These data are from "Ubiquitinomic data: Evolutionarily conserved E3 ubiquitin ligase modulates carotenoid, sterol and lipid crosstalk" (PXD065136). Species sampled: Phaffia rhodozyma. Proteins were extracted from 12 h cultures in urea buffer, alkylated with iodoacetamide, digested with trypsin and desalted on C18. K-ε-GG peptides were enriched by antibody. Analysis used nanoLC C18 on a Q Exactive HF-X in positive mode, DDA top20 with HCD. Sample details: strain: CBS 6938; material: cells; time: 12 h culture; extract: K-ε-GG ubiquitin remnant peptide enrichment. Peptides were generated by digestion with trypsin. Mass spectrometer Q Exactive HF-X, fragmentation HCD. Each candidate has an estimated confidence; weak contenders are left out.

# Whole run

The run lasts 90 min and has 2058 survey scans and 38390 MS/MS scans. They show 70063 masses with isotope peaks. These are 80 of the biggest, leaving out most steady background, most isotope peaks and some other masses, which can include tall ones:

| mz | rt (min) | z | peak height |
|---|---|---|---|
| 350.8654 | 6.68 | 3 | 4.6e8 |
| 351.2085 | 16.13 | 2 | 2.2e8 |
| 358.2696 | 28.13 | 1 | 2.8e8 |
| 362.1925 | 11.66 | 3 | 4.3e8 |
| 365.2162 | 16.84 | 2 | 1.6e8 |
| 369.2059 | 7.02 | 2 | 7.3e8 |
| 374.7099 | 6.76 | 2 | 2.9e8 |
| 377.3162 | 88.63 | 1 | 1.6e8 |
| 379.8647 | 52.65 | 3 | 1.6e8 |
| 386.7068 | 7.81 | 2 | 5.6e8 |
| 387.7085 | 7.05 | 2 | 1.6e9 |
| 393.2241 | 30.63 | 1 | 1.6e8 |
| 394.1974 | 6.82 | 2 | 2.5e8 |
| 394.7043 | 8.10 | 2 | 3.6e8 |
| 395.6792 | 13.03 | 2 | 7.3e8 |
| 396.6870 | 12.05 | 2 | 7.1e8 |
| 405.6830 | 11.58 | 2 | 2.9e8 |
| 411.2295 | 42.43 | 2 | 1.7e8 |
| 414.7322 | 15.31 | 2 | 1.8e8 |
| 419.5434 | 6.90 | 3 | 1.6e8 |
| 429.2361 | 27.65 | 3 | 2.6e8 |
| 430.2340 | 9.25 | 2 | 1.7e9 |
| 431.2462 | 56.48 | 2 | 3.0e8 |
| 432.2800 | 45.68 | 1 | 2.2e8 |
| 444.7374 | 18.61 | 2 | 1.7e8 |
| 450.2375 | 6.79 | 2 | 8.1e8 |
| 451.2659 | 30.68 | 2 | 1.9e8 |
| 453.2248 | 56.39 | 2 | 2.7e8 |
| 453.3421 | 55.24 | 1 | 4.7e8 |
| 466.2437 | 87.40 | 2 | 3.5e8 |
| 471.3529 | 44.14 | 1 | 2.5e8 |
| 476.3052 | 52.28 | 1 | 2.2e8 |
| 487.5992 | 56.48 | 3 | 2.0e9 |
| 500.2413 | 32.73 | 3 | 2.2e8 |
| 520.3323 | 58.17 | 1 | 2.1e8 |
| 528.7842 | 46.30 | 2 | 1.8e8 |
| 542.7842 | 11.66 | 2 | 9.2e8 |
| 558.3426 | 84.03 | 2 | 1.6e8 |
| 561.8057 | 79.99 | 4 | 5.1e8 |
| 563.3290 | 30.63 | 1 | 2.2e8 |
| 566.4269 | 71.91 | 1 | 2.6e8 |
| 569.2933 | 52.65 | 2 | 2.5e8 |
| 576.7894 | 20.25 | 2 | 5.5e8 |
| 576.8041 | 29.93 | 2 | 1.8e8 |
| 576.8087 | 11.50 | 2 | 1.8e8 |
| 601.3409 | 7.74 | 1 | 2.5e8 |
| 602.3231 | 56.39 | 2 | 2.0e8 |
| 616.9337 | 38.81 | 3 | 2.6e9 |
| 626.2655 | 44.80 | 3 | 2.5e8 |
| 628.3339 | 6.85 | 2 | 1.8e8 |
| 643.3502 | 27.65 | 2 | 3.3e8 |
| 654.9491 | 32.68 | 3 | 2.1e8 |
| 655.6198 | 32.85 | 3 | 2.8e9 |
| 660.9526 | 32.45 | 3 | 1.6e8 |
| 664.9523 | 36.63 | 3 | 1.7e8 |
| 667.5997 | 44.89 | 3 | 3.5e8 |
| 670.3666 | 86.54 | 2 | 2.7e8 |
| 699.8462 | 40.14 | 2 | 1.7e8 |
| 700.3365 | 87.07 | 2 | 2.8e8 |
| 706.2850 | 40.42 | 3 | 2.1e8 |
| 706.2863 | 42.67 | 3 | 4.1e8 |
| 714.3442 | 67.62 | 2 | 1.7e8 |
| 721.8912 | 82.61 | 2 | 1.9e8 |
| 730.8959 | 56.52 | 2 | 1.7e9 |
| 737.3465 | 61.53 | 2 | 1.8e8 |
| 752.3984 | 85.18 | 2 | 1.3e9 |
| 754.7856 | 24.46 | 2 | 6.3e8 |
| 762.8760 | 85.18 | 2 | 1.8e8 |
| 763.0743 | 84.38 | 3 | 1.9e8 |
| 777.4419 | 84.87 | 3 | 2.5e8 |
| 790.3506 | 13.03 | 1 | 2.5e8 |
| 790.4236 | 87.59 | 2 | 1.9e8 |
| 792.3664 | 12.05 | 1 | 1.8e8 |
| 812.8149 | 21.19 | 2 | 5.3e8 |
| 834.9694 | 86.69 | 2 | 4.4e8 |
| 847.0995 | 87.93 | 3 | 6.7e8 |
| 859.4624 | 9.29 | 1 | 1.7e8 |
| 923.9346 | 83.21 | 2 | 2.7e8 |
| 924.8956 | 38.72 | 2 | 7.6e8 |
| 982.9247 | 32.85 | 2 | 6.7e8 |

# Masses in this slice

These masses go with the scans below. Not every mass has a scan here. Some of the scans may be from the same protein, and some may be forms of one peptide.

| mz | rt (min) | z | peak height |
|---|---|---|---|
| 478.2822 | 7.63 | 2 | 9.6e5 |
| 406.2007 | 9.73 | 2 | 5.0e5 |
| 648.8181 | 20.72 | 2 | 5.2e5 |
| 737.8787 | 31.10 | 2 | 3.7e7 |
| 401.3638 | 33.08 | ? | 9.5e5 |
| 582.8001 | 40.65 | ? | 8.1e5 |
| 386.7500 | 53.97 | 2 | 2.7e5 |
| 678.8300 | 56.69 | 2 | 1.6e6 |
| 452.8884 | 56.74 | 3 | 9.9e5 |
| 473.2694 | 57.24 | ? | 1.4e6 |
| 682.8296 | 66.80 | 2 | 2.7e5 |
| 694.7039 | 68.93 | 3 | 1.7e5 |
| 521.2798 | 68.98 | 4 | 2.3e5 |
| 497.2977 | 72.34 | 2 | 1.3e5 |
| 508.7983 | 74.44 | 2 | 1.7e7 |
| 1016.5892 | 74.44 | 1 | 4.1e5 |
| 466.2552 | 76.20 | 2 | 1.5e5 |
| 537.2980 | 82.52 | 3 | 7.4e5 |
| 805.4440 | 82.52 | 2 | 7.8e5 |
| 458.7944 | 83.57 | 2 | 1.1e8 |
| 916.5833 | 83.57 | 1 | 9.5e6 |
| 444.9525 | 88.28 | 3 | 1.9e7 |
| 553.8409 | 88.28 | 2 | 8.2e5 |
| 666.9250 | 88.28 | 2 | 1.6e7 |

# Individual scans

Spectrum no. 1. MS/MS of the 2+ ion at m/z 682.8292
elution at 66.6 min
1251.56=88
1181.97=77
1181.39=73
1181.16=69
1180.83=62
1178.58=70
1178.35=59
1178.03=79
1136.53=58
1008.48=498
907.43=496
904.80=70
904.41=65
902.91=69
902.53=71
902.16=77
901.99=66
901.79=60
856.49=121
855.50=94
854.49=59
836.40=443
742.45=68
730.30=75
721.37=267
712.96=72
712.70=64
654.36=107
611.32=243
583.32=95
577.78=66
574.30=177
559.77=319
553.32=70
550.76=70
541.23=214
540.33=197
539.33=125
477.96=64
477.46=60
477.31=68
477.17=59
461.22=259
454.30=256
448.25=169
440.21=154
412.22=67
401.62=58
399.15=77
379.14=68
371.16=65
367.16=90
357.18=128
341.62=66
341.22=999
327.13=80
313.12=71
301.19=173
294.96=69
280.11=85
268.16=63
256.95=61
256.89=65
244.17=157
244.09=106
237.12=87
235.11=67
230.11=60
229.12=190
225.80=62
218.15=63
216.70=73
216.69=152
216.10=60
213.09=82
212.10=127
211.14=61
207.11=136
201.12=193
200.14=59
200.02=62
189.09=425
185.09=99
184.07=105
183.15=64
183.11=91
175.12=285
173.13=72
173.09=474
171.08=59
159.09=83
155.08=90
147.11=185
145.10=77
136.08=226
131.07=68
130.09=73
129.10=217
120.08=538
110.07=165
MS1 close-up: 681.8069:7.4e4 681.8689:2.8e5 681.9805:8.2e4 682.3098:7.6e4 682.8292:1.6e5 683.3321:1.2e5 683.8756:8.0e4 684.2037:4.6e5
Proposed sequence: LDQTADFLC[Carbamidomethyl]GPK
Certainty: 99%
From: ATP-citrate synthase (ACL1, A0A0K0NLA0, Phaffia rhodozyma)
Matched peaks: 147.11 -> y1 | 244.17 -> y2 | 301.19 -> y3 | 461.22 -> y4 | 574.30 -> y5 | 721.37 -> y6 | 836.40 -> y7 | 907.43 -> y8 | 1008.48 -> y9 | 1136.53 -> y10 | 1251.56 -> y11 | 229.12 -> b2 | 357.18 -> b3 | 129.10 -> y1-H2O | 130.09 -> y1-NH3 | 559.77 -> y10-H2O^2 | 440.21 -> b4-H2O | 201.12 -> a2 | 120.08 -> F immonium

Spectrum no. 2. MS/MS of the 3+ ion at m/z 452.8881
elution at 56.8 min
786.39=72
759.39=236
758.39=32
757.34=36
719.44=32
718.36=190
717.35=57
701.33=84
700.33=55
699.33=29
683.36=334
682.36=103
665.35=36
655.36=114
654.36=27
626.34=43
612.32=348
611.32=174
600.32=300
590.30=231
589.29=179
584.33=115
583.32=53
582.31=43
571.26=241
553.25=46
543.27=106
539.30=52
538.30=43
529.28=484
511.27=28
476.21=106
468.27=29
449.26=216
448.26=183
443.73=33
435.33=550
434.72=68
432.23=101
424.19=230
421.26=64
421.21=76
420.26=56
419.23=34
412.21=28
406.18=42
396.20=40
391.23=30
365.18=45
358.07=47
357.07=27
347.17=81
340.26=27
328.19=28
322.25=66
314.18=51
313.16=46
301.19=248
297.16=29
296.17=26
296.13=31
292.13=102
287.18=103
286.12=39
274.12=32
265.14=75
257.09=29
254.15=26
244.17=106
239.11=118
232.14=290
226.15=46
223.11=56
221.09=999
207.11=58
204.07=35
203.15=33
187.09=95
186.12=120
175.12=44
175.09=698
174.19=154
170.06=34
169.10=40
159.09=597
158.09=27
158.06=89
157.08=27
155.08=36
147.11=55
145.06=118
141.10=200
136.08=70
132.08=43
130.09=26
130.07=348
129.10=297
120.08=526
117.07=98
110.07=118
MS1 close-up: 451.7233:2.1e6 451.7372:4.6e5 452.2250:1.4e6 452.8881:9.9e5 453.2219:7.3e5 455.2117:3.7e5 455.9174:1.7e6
Proposed sequence: HTGQFWAPMGPK
Certainty: 99%
From: Short chain dehydrogenase reductase family superfamily (A0A0F7SXX7, Phaffia rhodozyma)
Matched peaks: 147.11 -> y1 | 244.17 -> y2 | 301.19 -> y3 | 432.23 -> y4 | 529.28 -> y5 | 265.14 -> y5^2 | 600.32 -> y6 | 786.39 -> y7 | 239.11 -> b2 | 296.13 -> b3 | 424.19 -> b4 | 571.26 -> b5 | 757.34 -> b6 | 129.10 -> y1-H2O | 130.09 -> y1-NH3 | 226.15 -> y2-H2O | 406.18 -> b4-H2O | 553.25 -> b5-H2O | 396.20 -> a4 | 543.27 -> a5 | 286.12 -> PMG internal | 110.07 -> H immonium | 120.08 -> F immonium | 159.09 -> W immonium

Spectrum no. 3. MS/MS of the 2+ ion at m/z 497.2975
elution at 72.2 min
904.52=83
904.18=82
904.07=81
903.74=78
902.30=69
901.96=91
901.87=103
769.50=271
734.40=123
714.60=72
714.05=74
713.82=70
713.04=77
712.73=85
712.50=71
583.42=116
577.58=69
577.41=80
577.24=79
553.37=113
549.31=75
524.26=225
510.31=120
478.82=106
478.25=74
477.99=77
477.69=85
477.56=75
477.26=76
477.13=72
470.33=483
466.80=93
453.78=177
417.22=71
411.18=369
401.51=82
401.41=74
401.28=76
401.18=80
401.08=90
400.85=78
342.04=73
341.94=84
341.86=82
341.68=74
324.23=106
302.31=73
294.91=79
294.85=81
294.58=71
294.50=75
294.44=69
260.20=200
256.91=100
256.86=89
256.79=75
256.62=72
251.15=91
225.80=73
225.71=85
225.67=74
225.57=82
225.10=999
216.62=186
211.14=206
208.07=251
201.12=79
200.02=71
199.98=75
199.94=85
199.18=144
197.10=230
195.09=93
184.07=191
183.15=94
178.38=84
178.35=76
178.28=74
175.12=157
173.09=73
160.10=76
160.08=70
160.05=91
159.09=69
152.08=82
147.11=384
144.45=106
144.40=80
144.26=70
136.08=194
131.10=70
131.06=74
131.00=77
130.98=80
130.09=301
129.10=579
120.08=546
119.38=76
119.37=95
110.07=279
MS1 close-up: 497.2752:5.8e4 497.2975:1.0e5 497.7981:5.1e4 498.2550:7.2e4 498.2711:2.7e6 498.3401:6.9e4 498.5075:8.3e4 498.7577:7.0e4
Proposed sequence: SHWLPLIK
Certainty: 99%
From: ATP-citrate synthase (ACL1, A0A0K0NLA0, Phaffia rhodozyma)
Matched peaks: 147.11 -> y1 | 260.20 -> y2 | 470.33 -> y4 | 583.42 -> y5 | 769.50 -> y6 | 453.78 -> y7^2 | 225.10 -> b2 | 411.18 -> b3 | 524.26 -> b4 | 734.40 -> b6 | 129.10 -> y1-H2O | 130.09 -> y1-NH3 | 197.10 -> a2 | 324.23 -> LPL internal | 510.31 -> WLPL internal | 110.07 -> H immonium | 159.09 -> W immonium

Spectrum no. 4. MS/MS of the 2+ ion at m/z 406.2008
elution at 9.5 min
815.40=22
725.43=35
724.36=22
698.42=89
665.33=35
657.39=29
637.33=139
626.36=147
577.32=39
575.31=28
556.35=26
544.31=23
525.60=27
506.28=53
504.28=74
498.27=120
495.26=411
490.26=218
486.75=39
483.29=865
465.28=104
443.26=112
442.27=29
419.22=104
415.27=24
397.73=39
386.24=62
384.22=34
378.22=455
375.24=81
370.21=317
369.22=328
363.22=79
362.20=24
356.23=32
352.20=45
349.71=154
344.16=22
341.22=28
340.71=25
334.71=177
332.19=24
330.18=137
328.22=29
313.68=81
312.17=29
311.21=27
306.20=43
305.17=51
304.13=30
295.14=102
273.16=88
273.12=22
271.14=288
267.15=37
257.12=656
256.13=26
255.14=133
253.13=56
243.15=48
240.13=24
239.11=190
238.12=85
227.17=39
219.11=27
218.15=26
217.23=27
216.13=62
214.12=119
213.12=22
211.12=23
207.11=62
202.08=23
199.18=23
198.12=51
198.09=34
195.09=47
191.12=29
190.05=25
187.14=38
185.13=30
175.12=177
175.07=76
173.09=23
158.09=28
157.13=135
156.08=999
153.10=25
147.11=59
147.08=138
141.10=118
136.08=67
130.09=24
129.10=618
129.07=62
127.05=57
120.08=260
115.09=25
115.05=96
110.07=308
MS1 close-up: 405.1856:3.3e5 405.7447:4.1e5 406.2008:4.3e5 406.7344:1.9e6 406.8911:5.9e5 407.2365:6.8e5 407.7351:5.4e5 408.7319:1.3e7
Proposed sequence: SSFASNAK
Certainty: 90%
From: Short chain dehydrogenase reductase family superfamily (A0A0F7SXX7, Phaffia rhodozyma)
Matched peaks: 147.11 -> y1 | 218.15 -> y2 | 332.19 -> y3 | 419.22 -> y4 | 490.26 -> y5 | 637.33 -> y6 | 724.36 -> y7 | 175.07 -> b2 | 129.10 -> y1-H2O | 130.09 -> y1-NH3 | 304.13 -> b3-H2O | 147.08 -> a2 | 120.08 -> F immonium
Likely co-fragmented peptide: ALKEPPR [z=2] - 175.12 -> y1 | 185.13 -> b2 | 369.22 -> y3 | 442.27 -> b4 | 498.27 -> y4 | 626.36 -> y5

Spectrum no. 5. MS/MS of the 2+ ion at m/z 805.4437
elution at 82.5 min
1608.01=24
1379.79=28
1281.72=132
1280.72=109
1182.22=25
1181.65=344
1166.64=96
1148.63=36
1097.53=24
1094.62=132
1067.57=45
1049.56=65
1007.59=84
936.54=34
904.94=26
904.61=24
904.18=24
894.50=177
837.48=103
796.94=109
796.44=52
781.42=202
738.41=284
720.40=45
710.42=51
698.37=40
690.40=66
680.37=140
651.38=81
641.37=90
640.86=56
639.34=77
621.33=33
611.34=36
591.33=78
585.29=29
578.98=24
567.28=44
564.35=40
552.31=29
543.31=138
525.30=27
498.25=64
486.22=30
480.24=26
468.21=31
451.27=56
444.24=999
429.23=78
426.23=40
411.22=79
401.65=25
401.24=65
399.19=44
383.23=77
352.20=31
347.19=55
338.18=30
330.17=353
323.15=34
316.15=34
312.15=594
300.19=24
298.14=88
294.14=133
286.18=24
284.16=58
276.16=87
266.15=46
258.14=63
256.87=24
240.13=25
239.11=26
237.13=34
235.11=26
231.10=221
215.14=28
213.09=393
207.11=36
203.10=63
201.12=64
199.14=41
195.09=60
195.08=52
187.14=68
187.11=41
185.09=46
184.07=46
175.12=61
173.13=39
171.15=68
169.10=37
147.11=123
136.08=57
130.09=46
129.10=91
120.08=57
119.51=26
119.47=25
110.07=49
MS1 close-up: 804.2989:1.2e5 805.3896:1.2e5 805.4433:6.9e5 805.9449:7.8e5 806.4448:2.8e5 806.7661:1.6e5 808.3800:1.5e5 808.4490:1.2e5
Proposed sequence: ETVVSSLLTHVPAEK
Certainty: 99%
From: ATP-citrate synthase (ACL1, A0A0K0NLA0, Phaffia rhodozyma)
Matched peaks: 147.11 -> y1 | 276.16 -> y2 | 347.19 -> y3 | 444.24 -> y4 | 543.31 -> y5 | 680.37 -> y6 | 781.42 -> y7 | 894.50 -> y8 | 1007.59 -> y9 | 1094.62 -> y10 | 1181.65 -> y11 | 591.33 -> y11^2 | 1280.72 -> y12 | 640.86 -> y12^2 | 1379.79 -> y13 | 690.40 -> y13^2 | 231.10 -> b2 | 330.17 -> b3 | 429.23 -> b4 | 1067.57 -> b10 | 1166.64 -> b11 | 129.10 -> y1-H2O | 130.09 -> y1-NH3 | 258.14 -> y2-H2O | 426.23 -> y4-H2O | 525.30 -> y5-H2O | 213.09 -> b2-H2O | 312.15 -> b3-H2O | 411.22 -> b4-H2O | 498.25 -> b5-H2O | 585.29 -> b6-H2O | 698.37 -> b7-H2O | 1049.56 -> b10-H2O | 1148.63 -> b11-H2O | 203.10 -> a2 | 401.24 -> a4 | 796.44 -> precursor-H2O^2 | 169.10 -> PA internal | 171.15 -> VV-CO internal | 173.13 -> TV-CO internal | 187.11 -> VS internal | 187.14 -> LT-CO internal | 199.14 -> VV internal | 201.12 -> TV internal | 215.14 -> LT internal | 237.13 -> HV internal | 239.11 -> TH internal | 286.18 -> VVS internal | 298.14 -> PAE internal | 300.19 -> TVV internal | 338.18 -> THV internal | 352.20 -> LTH internal | 451.27 -> LTHV internal | 110.07 -> H immonium | 1281.72 -> y12 iso1

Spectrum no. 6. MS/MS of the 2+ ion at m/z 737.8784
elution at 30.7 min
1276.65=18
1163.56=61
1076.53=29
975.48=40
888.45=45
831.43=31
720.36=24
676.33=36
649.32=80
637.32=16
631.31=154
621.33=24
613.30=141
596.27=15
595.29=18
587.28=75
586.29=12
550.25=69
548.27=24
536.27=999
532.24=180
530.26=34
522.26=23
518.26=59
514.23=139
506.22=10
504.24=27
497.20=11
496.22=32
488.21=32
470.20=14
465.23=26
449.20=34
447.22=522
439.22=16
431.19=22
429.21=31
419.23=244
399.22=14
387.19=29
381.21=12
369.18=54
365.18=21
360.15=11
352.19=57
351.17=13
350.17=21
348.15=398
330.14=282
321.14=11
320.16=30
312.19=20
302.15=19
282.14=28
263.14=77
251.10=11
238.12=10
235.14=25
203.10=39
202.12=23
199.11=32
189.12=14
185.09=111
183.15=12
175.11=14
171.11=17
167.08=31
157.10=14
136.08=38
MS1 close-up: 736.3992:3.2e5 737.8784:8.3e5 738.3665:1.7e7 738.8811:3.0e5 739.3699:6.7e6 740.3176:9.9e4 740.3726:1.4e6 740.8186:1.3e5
Proposed sequence: TPISTSGPSTASNVR
Certainty: 90%
From: ATP-citrate synthase (ACL1, A0A0K0NLA0, Phaffia rhodozyma)
Matched peaks: 831.43 -> y8 | 888.45 -> y9 | 975.48 -> y10 | 1076.53 -> y11 | 1163.56 -> y12 | 1276.65 -> y13 | 199.11 -> b2 | 312.19 -> b3 | 399.22 -> b4 | 530.26 -> y11-NH3^2 | 381.21 -> b4-H2O | 171.11 -> a2

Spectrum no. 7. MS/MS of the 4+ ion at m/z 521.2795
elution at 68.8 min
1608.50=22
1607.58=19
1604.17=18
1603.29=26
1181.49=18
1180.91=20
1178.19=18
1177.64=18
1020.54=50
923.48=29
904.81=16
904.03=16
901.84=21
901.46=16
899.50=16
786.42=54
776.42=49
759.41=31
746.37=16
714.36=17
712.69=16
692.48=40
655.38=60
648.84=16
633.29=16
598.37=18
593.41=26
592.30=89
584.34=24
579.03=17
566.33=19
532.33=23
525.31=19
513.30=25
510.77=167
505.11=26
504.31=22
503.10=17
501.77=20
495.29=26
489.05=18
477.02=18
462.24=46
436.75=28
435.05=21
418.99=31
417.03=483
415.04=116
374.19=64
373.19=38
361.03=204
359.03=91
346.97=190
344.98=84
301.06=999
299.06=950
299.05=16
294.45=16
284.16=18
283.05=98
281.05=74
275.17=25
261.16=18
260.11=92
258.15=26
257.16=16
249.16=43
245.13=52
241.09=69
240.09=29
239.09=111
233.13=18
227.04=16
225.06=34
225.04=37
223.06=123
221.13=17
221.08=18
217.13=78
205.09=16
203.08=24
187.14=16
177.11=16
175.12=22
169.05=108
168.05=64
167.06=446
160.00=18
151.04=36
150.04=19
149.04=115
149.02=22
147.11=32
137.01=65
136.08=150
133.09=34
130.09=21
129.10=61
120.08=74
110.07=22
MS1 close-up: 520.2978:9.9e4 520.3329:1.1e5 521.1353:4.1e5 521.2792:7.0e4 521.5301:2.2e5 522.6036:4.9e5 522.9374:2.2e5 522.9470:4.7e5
Proposed sequence: KTPSVAAMIYPFGGHHIQK
Certainty: 99%
From: ATP-citrate synthase (ACL1, A0A0K0NLA0, Phaffia rhodozyma)
Matched peaks: 147.11 -> y1 | 275.17 -> y2 | 525.31 -> y4 | 776.42 -> y7 | 923.48 -> y8 | 462.24 -> y8^2 | 1020.54 -> y9 | 510.77 -> y9^2 | 592.30 -> y10^2 | 648.84 -> y11^2 | 714.36 -> y12^2 | 513.30 -> b5 | 584.34 -> b6 | 655.38 -> b7 | 786.42 -> b8 | 899.50 -> b9 | 129.10 -> y1-H2O | 130.09 -> y1-NH3 | 257.16 -> y2-H2O | 258.15 -> y2-NH3 | 495.29 -> b5-H2O | 566.33 -> b6-H2O | 284.16 -> b6-NH3^2 | 110.07 -> H immonium | 120.08 -> F immonium | 136.08 -> Y immonium

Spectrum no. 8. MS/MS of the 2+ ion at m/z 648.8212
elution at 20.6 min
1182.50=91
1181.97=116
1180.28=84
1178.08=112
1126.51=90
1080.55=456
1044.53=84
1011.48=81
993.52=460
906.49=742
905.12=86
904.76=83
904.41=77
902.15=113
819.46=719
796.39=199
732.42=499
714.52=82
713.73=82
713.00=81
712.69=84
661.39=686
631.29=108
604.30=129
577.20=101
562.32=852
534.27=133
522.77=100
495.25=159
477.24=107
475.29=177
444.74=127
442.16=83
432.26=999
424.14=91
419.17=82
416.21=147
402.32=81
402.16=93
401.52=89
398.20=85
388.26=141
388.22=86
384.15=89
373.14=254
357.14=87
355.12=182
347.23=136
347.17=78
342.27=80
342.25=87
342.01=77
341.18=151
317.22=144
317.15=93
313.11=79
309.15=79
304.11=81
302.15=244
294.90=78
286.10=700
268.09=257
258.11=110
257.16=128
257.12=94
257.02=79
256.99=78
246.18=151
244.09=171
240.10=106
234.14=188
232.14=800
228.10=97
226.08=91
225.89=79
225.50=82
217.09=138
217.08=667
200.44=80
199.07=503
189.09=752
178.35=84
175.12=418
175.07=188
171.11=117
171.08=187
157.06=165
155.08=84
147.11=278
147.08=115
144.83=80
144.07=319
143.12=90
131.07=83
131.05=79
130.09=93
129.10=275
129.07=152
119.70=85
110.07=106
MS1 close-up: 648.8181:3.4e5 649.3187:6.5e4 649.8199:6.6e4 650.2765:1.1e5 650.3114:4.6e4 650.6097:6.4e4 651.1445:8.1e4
Proposed sequence: DTSSSSAVSSAAVK
Certainty: 90%
From: ATP-citrate synthase (ACL1, A0A0K0NLA0, Phaffia rhodozyma)
Matched peaks: 147.11 -> y1 | 246.18 -> y2 | 317.22 -> y3 | 388.26 -> y4 | 475.29 -> y5 | 562.32 -> y6 | 661.39 -> y7 | 732.42 -> y8 | 819.46 -> y9 | 906.49 -> y10 | 993.52 -> y11 | 1080.55 -> y12 | 217.08 -> b2 | 304.11 -> b3 | 129.10 -> y1-H2O | 130.09 -> y1-NH3 | 444.74 -> y10-H2O^2 | 199.07 -> b2-H2O | 286.10 -> b3-H2O | 373.14 -> b4-H2O | 189.09 -> a2 | 143.12 -> AV-CO internal | 147.08 -> SS-CO internal | 157.06 -> SS-H2O internal | 171.11 -> AV internal | 175.07 -> SS internal | 317.15 -> SSAA internal

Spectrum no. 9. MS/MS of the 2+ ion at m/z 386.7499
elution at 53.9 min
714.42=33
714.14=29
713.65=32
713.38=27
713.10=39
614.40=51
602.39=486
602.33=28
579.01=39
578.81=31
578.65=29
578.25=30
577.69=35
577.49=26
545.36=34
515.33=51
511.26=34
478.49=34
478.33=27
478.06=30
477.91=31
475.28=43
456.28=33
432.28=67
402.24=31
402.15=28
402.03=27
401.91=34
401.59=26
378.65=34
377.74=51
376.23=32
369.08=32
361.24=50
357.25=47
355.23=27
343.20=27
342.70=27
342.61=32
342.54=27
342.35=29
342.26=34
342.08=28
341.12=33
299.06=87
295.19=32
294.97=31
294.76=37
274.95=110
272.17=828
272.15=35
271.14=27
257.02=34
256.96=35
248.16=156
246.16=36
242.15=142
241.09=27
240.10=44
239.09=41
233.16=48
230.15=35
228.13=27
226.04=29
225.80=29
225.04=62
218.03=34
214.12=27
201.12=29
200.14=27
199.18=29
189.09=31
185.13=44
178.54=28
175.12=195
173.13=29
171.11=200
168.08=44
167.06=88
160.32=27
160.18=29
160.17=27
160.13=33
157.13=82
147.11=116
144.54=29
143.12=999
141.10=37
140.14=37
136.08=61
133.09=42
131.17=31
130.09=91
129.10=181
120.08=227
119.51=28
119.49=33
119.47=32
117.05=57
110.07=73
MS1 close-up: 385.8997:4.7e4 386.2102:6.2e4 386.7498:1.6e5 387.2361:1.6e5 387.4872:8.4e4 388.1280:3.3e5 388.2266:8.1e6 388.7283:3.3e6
Proposed sequence: GLGLALTK
Certainty: 99%
From: Short chain dehydrogenase reductase family superfamily (A0A0F7SXX7, Phaffia rhodozyma)
Matched peaks: 147.11 -> y1 | 248.16 -> y2 | 361.24 -> y3 | 432.28 -> y4 | 545.36 -> y5 | 602.39 -> y6 | 171.11 -> b2 | 228.13 -> b3 | 129.10 -> y1-H2O | 130.09 -> y1-NH3 | 230.15 -> y2-H2O | 143.12 -> a2 | 200.14 -> a3 | 377.74 -> precursor-H2O^2 | 242.15 -> GLA internal | 355.23 -> LGLA internal

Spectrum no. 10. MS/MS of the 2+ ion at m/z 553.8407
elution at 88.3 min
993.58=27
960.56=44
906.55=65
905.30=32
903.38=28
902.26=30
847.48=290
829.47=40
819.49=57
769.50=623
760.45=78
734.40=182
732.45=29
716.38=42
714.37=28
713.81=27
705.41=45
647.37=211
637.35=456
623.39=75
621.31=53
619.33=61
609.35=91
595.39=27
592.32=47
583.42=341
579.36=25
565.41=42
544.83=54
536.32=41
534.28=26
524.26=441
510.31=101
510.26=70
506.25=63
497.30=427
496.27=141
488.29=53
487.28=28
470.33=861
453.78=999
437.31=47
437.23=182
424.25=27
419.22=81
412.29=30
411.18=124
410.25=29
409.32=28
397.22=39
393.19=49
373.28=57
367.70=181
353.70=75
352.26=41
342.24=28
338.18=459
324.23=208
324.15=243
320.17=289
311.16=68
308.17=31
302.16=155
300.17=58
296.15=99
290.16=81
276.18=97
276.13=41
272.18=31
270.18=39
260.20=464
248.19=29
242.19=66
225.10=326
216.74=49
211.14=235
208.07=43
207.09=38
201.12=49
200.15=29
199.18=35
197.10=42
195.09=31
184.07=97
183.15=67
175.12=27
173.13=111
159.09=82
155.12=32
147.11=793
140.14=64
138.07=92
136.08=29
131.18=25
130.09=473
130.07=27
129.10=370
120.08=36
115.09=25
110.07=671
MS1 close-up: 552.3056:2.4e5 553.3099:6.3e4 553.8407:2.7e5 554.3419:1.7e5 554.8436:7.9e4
Against scan 3, this peptide measures about 113.09 Da heavier. Recurring here: that scan's y1, y2, y4, y5, y6 and y7^2. Moved by the same mass: scan 3's b2 to 338.18 (b3 here), b3 to 524.26 (b4 here), b4 to 637.35 (b5 here), b6 to 847.48 (b7 here).
Proposed sequence: LSHWLPLIK
Certainty: 99%
From: ATP-citrate synthase (ACL1, A0A0K0NLA0, Phaffia rhodozyma)
Matched peaks: 147.11 -> y1 | 260.20 -> y2 | 373.28 -> y3 | 470.33 -> y4 | 583.42 -> y5 | 769.50 -> y6 | 906.55 -> y7 | 453.78 -> y7^2 | 993.58 -> y8 | 497.30 -> y8^2 | 201.12 -> b2 | 338.18 -> b3 | 524.26 -> b4 | 637.35 -> b5 | 734.40 -> b6 | 367.70 -> b6^2 | 847.48 -> b7 | 424.25 -> b7^2 | 960.56 -> b8 | 129.10 -> y1-H2O | 130.09 -> y1-NH3 | 242.19 -> y2-H2O | 488.29 -> y8-H2O^2 | 320.17 -> b3-H2O | 506.25 -> b4-H2O | 716.38 -> b6-H2O | 829.47 -> b7-H2O | 173.13 -> a2 | 496.27 -> a4 | 609.35 -> a5 | 819.49 -> a7 | 544.83 -> precursor-H2O^2 | 183.15 -> LP-CO internal | 197.10 -> SH-CO internal | 207.09 -> SH-H2O internal | 211.14 -> LP internal | 225.10 -> SH internal | 272.18 -> WL-CO internal | 296.15 -> HW-CO internal | 300.17 -> WL internal | 324.15 -> HW internal | 324.23 -> LPL internal | 397.22 -> WLP internal | 411.18 -> SHW internal | 437.23 -> HWL internal | 437.31 -> LPLI internal | 510.31 -> WLPL internal | 534.28 -> HWLP internal | 110.07 -> H immonium | 159.09 -> W immonium

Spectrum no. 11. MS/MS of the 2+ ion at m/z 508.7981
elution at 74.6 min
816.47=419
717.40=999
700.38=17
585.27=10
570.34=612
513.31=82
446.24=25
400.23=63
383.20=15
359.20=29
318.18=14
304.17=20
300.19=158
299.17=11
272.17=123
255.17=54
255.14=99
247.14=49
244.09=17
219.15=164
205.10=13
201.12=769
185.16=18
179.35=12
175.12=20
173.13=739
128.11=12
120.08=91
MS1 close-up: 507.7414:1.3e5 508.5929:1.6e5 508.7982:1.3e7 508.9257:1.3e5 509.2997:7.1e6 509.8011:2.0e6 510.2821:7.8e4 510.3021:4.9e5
Proposed sequence: SLVFGLQPR
Certainty: 99%
From: ATP-citrate synthase (ACL1, A0A0K0NLA0, Phaffia rhodozyma)
Matched peaks: 175.12 -> y1 | 272.17 -> y2 | 400.23 -> y3 | 513.31 -> y4 | 570.34 -> y5 | 717.40 -> y6 | 359.20 -> y6^2 | 816.47 -> y7 | 201.12 -> b2 | 300.19 -> b3 | 255.14 -> y2-NH3 | 383.20 -> y3-NH3 | 700.38 -> y6-NH3 | 173.13 -> a2 | 205.10 -> FG internal | 219.15 -> VF-CO internal | 247.14 -> VF internal | 299.17 -> GLQ internal | 304.17 -> VFG internal | 318.18 -> FGL internal | 446.24 -> FGLQ internal | 120.08 -> F immonium

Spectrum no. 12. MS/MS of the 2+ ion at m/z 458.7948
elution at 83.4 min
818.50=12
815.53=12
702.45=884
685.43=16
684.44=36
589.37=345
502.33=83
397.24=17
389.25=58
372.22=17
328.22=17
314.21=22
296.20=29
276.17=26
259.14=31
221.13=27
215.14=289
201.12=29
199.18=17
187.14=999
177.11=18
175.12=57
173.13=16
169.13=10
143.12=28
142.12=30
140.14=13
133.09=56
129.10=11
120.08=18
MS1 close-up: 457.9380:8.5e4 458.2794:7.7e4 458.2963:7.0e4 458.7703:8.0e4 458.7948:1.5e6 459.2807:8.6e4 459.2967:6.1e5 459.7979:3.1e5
Proposed sequence: TILSLITR
Certainty: 99%
From: ATP-citrate synthase (ACL1, A0A0K0NLA0, Phaffia rhodozyma)
Matched peaks: 175.12 -> y1 | 276.17 -> y2 | 389.25 -> y3 | 502.33 -> y4 | 589.37 -> y5 | 702.45 -> y6 | 815.53 -> y7 | 215.14 -> b2 | 328.22 -> b3 | 259.14 -> y2-NH3 | 372.22 -> y3-NH3 | 684.44 -> y6-H2O | 397.24 -> b4-H2O | 187.14 -> a2 | 173.13 -> LS-CO internal | 201.12 -> LS internal | 296.20 -> ILS-H2O internal | 314.21 -> ILS internal

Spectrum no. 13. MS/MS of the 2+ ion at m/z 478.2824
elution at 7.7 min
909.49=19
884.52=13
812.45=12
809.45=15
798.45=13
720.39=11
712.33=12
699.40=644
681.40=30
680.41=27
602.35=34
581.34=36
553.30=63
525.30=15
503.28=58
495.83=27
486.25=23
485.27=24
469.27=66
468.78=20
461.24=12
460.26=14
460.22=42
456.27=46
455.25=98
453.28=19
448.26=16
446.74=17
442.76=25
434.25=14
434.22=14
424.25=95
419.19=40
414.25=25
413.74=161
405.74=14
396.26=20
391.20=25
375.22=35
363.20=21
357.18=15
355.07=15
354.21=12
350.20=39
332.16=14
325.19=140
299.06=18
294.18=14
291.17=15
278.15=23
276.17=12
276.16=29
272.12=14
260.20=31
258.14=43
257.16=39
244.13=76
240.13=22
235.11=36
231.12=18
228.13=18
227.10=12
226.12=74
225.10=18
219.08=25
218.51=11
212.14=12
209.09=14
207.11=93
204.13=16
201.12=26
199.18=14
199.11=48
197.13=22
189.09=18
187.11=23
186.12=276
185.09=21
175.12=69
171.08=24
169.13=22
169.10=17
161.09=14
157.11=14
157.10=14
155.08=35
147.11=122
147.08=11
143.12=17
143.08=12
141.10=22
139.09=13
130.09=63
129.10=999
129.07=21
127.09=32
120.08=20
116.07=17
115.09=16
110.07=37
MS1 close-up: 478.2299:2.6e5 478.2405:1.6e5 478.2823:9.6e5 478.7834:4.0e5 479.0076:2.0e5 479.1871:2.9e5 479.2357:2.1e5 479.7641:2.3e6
Proposed sequence: AGKPVQVEK
Certainty: 99%
From: ATP-citrate synthase (ACL1, A0A0K0NLA0, Phaffia rhodozyma)
Matched peaks: 147.11 -> y1 | 276.16 -> y2 | 375.22 -> y3 | 503.28 -> y4 | 602.35 -> y5 | 699.40 -> y6 | 350.20 -> y6^2 | 414.25 -> y7^2 | 884.52 -> y8 | 442.76 -> y8^2 | 129.07 -> b2 | 257.16 -> b3 | 354.21 -> b4 | 453.28 -> b5 | 581.34 -> b6 | 291.17 -> b6^2 | 680.41 -> b7 | 809.45 -> b8 | 129.10 -> y1-H2O | 130.09 -> y1-NH3 | 258.14 -> y2-H2O | 485.27 -> y4-H2O | 486.25 -> y4-NH3 | 681.40 -> y6-H2O | 405.74 -> y7-NH3^2 | 434.25 -> y8-NH3^2 | 240.13 -> b3-NH3 | 169.10 -> b4-NH3^2 | 325.19 -> PVQ internal | 357.18 -> QVE internal | 424.25 -> PVQV internal | 553.30 -> PVQVE internal

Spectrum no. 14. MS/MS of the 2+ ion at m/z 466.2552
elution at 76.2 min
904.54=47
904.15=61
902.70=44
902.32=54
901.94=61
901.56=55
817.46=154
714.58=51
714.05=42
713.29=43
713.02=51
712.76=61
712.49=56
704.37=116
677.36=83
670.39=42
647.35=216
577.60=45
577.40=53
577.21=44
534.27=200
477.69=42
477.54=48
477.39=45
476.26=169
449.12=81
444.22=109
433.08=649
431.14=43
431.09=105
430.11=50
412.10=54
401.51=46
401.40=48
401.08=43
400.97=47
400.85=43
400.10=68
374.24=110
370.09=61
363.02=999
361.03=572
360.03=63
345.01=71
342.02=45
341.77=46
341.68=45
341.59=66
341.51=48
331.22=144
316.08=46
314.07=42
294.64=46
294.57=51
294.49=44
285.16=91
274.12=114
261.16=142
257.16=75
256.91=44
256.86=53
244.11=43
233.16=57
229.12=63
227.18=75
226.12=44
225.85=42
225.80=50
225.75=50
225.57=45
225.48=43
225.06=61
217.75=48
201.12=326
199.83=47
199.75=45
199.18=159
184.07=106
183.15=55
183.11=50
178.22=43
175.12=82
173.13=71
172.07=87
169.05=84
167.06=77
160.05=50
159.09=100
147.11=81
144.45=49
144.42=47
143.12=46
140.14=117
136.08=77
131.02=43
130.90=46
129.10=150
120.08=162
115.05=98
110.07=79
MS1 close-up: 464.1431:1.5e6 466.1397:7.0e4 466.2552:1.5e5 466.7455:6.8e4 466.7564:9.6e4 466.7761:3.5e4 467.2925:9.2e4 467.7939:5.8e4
Proposed sequence: [Carbamyl]-AGLLC[Carbamidomethyl]LNK
Certainty: 40%
From: ATP-citrate synthase (ACL1, A0A0K0NLA0, Phaffia rhodozyma), if the peptide is right
Matched peaks: 147.11 -> y1 | 261.16 -> y2 | 374.24 -> y3 | 534.27 -> y4 | 647.35 -> y5 | 817.46 -> y7 | 115.05 -> b1 | 172.07 -> b2 | 285.16 -> b3 | 129.10 -> y1-H2O | 257.16 -> a3

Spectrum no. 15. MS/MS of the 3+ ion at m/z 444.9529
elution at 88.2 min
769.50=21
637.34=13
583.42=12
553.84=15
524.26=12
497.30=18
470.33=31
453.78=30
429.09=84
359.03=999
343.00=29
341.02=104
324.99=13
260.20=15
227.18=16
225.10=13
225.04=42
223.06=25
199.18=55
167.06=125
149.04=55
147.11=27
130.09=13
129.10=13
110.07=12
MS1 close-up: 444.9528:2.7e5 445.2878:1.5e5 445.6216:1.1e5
Against scan 10, this peptide measures about 226.17 Da heavier. The two peak together, so the shorter may have broken off the longer in the ion source. The peaks in common include scan 10's y1, y2, y4, y5, y6, y7^2 and y8^2.
Proposed sequence: LLLSHWLPLIK
Certainty: 90%
From: ATP-citrate synthase (ACL1, A0A0K0NLA0, Phaffia rhodozyma)
Matched peaks: 147.11 -> y1 | 260.20 -> y2 | 470.33 -> y4 | 583.42 -> y5 | 769.50 -> y6 | 453.78 -> y7^2 | 497.30 -> y8^2 | 553.84 -> y9^2 | 227.18 -> b2 | 129.10 -> y1-H2O | 130.09 -> y1-NH3 | 199.18 -> a2 | 110.07 -> H immonium

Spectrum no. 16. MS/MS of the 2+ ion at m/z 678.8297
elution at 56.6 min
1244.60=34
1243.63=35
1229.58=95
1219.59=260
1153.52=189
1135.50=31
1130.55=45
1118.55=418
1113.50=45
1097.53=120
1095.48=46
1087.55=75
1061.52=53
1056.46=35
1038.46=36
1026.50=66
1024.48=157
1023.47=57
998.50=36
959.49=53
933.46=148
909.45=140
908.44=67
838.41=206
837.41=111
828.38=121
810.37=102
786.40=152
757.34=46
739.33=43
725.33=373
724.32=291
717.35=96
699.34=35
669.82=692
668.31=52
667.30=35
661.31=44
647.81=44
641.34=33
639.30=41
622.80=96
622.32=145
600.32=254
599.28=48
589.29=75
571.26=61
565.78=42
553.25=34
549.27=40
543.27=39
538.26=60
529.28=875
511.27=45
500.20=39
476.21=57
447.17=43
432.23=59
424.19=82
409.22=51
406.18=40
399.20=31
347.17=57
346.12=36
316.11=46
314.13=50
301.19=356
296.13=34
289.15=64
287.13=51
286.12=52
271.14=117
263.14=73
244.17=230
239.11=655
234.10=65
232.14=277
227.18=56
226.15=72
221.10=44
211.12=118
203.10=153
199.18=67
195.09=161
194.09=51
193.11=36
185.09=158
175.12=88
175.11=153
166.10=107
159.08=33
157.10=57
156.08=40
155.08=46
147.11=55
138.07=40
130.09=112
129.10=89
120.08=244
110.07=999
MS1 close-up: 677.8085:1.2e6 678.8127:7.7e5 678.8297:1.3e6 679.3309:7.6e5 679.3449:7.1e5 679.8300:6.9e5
Same neutral mass as scan 2, at another charge and at about the same time. Recurring here: scan 2's b6, y1, y2, y3, y4, y5, y6 and y7.
Proposed sequence: HTGQFWAPMGPK
Certainty: 99%
From: Short chain dehydrogenase reductase family superfamily (A0A0F7SXX7, Phaffia rhodozyma)
Matched peaks: 147.11 -> y1 | 244.17 -> y2 | 301.19 -> y3 | 432.23 -> y4 | 529.28 -> y5 | 600.32 -> y6 | 786.40 -> y7 | 933.46 -> y8 | 1061.52 -> y9 | 1118.55 -> y10 | 1219.59 -> y11 | 239.11 -> b2 | 296.13 -> b3 | 424.19 -> b4 | 571.26 -> b5 | 757.34 -> b6 | 828.38 -> b7 | 1113.50 -> b10 | 129.10 -> y1-H2O | 130.09 -> y1-NH3 | 226.15 -> y2-H2O | 221.10 -> b2-H2O | 406.18 -> b4-H2O | 553.25 -> b5-H2O | 739.33 -> b6-H2O | 810.37 -> b7-H2O | 1038.46 -> b9-H2O | 1095.48 -> b10-H2O | 211.12 -> a2 | 669.82 -> precursor-H2O^2 | 155.08 -> GP internal | 159.08 -> TG internal | 286.12 -> PMG internal | 287.13 -> TGQ internal | 110.07 -> H immonium | 120.08 -> F immonium

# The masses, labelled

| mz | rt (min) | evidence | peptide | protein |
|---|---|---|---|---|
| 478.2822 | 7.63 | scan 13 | AGKPVQVEK | ACL1 |
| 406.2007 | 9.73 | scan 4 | SSFASNAK | Short chain dehydrogenase reductase family superfamily (A0A0F7SXX7) |
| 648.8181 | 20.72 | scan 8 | DTSSSSAVSSAAVK | ACL1 |
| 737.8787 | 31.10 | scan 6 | TPISTSGPSTASNVR | ACL1 |
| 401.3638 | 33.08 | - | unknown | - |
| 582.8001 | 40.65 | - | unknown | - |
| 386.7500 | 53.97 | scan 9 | GLGLALTK | Short chain dehydrogenase reductase family superfamily (A0A0F7SXX7) |
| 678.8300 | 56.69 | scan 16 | HTGQFWAPMGPK | Short chain dehydrogenase reductase family superfamily (A0A0F7SXX7) |
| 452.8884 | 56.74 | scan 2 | HTGQFWAPMGPK | Short chain dehydrogenase reductase family superfamily (A0A0F7SXX7) |
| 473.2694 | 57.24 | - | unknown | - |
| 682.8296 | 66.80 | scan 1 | LDQTADFLC[Carbamidomethyl]GPK | ACL1 |
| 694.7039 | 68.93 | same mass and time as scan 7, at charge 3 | KTPSVAAMIYPFGGHHIQK | ACL1 |
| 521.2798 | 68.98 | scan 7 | KTPSVAAMIYPFGGHHIQK | ACL1 |
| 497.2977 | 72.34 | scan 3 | SHWLPLIK | ACL1 |
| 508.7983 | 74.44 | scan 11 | SLVFGLQPR | ACL1 |
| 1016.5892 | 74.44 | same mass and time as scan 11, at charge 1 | SLVFGLQPR | ACL1 |
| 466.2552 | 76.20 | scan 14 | [Carbamyl]-AGLLC[Carbamidomethyl]LNK (only a guess) | ACL1, if the peptide is right |
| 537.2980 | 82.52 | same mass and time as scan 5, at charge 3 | ETVVSSLLTHVPAEK | ACL1 |
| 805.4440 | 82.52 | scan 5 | ETVVSSLLTHVPAEK | ACL1 |
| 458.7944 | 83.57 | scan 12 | TILSLITR | ACL1 |
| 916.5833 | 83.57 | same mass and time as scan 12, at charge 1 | TILSLITR | ACL1 |
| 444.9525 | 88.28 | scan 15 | LLLSHWLPLIK | ACL1 |
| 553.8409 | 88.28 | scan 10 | LSHWLPLIK | ACL1 |
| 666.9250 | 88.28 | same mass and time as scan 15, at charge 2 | LLLSHWLPLIK | ACL1 |

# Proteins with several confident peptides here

- Scans 1, 3, 5, 6, 7, 8, 10, 11, 12, 13 and 15: 11 peptides of ATP-citrate synthase (ACL1, A0A0K0NLA0, Phaffia rhodozyma). These scans cover residues 13-38, 104-112, 179-193, 243-254, 260-273, 366-373, 542-550 and 565-583 of its 1150 residues. Scan 14 may belong here too.
- Scans 2, 4, 9 and 16: 3 peptides of Short chain dehydrogenase reductase family superfamily (A0A0F7SXX7, Phaffia rhodozyma). These scans cover residues 49-56, 152-159 and 255-266 of its 287 residues.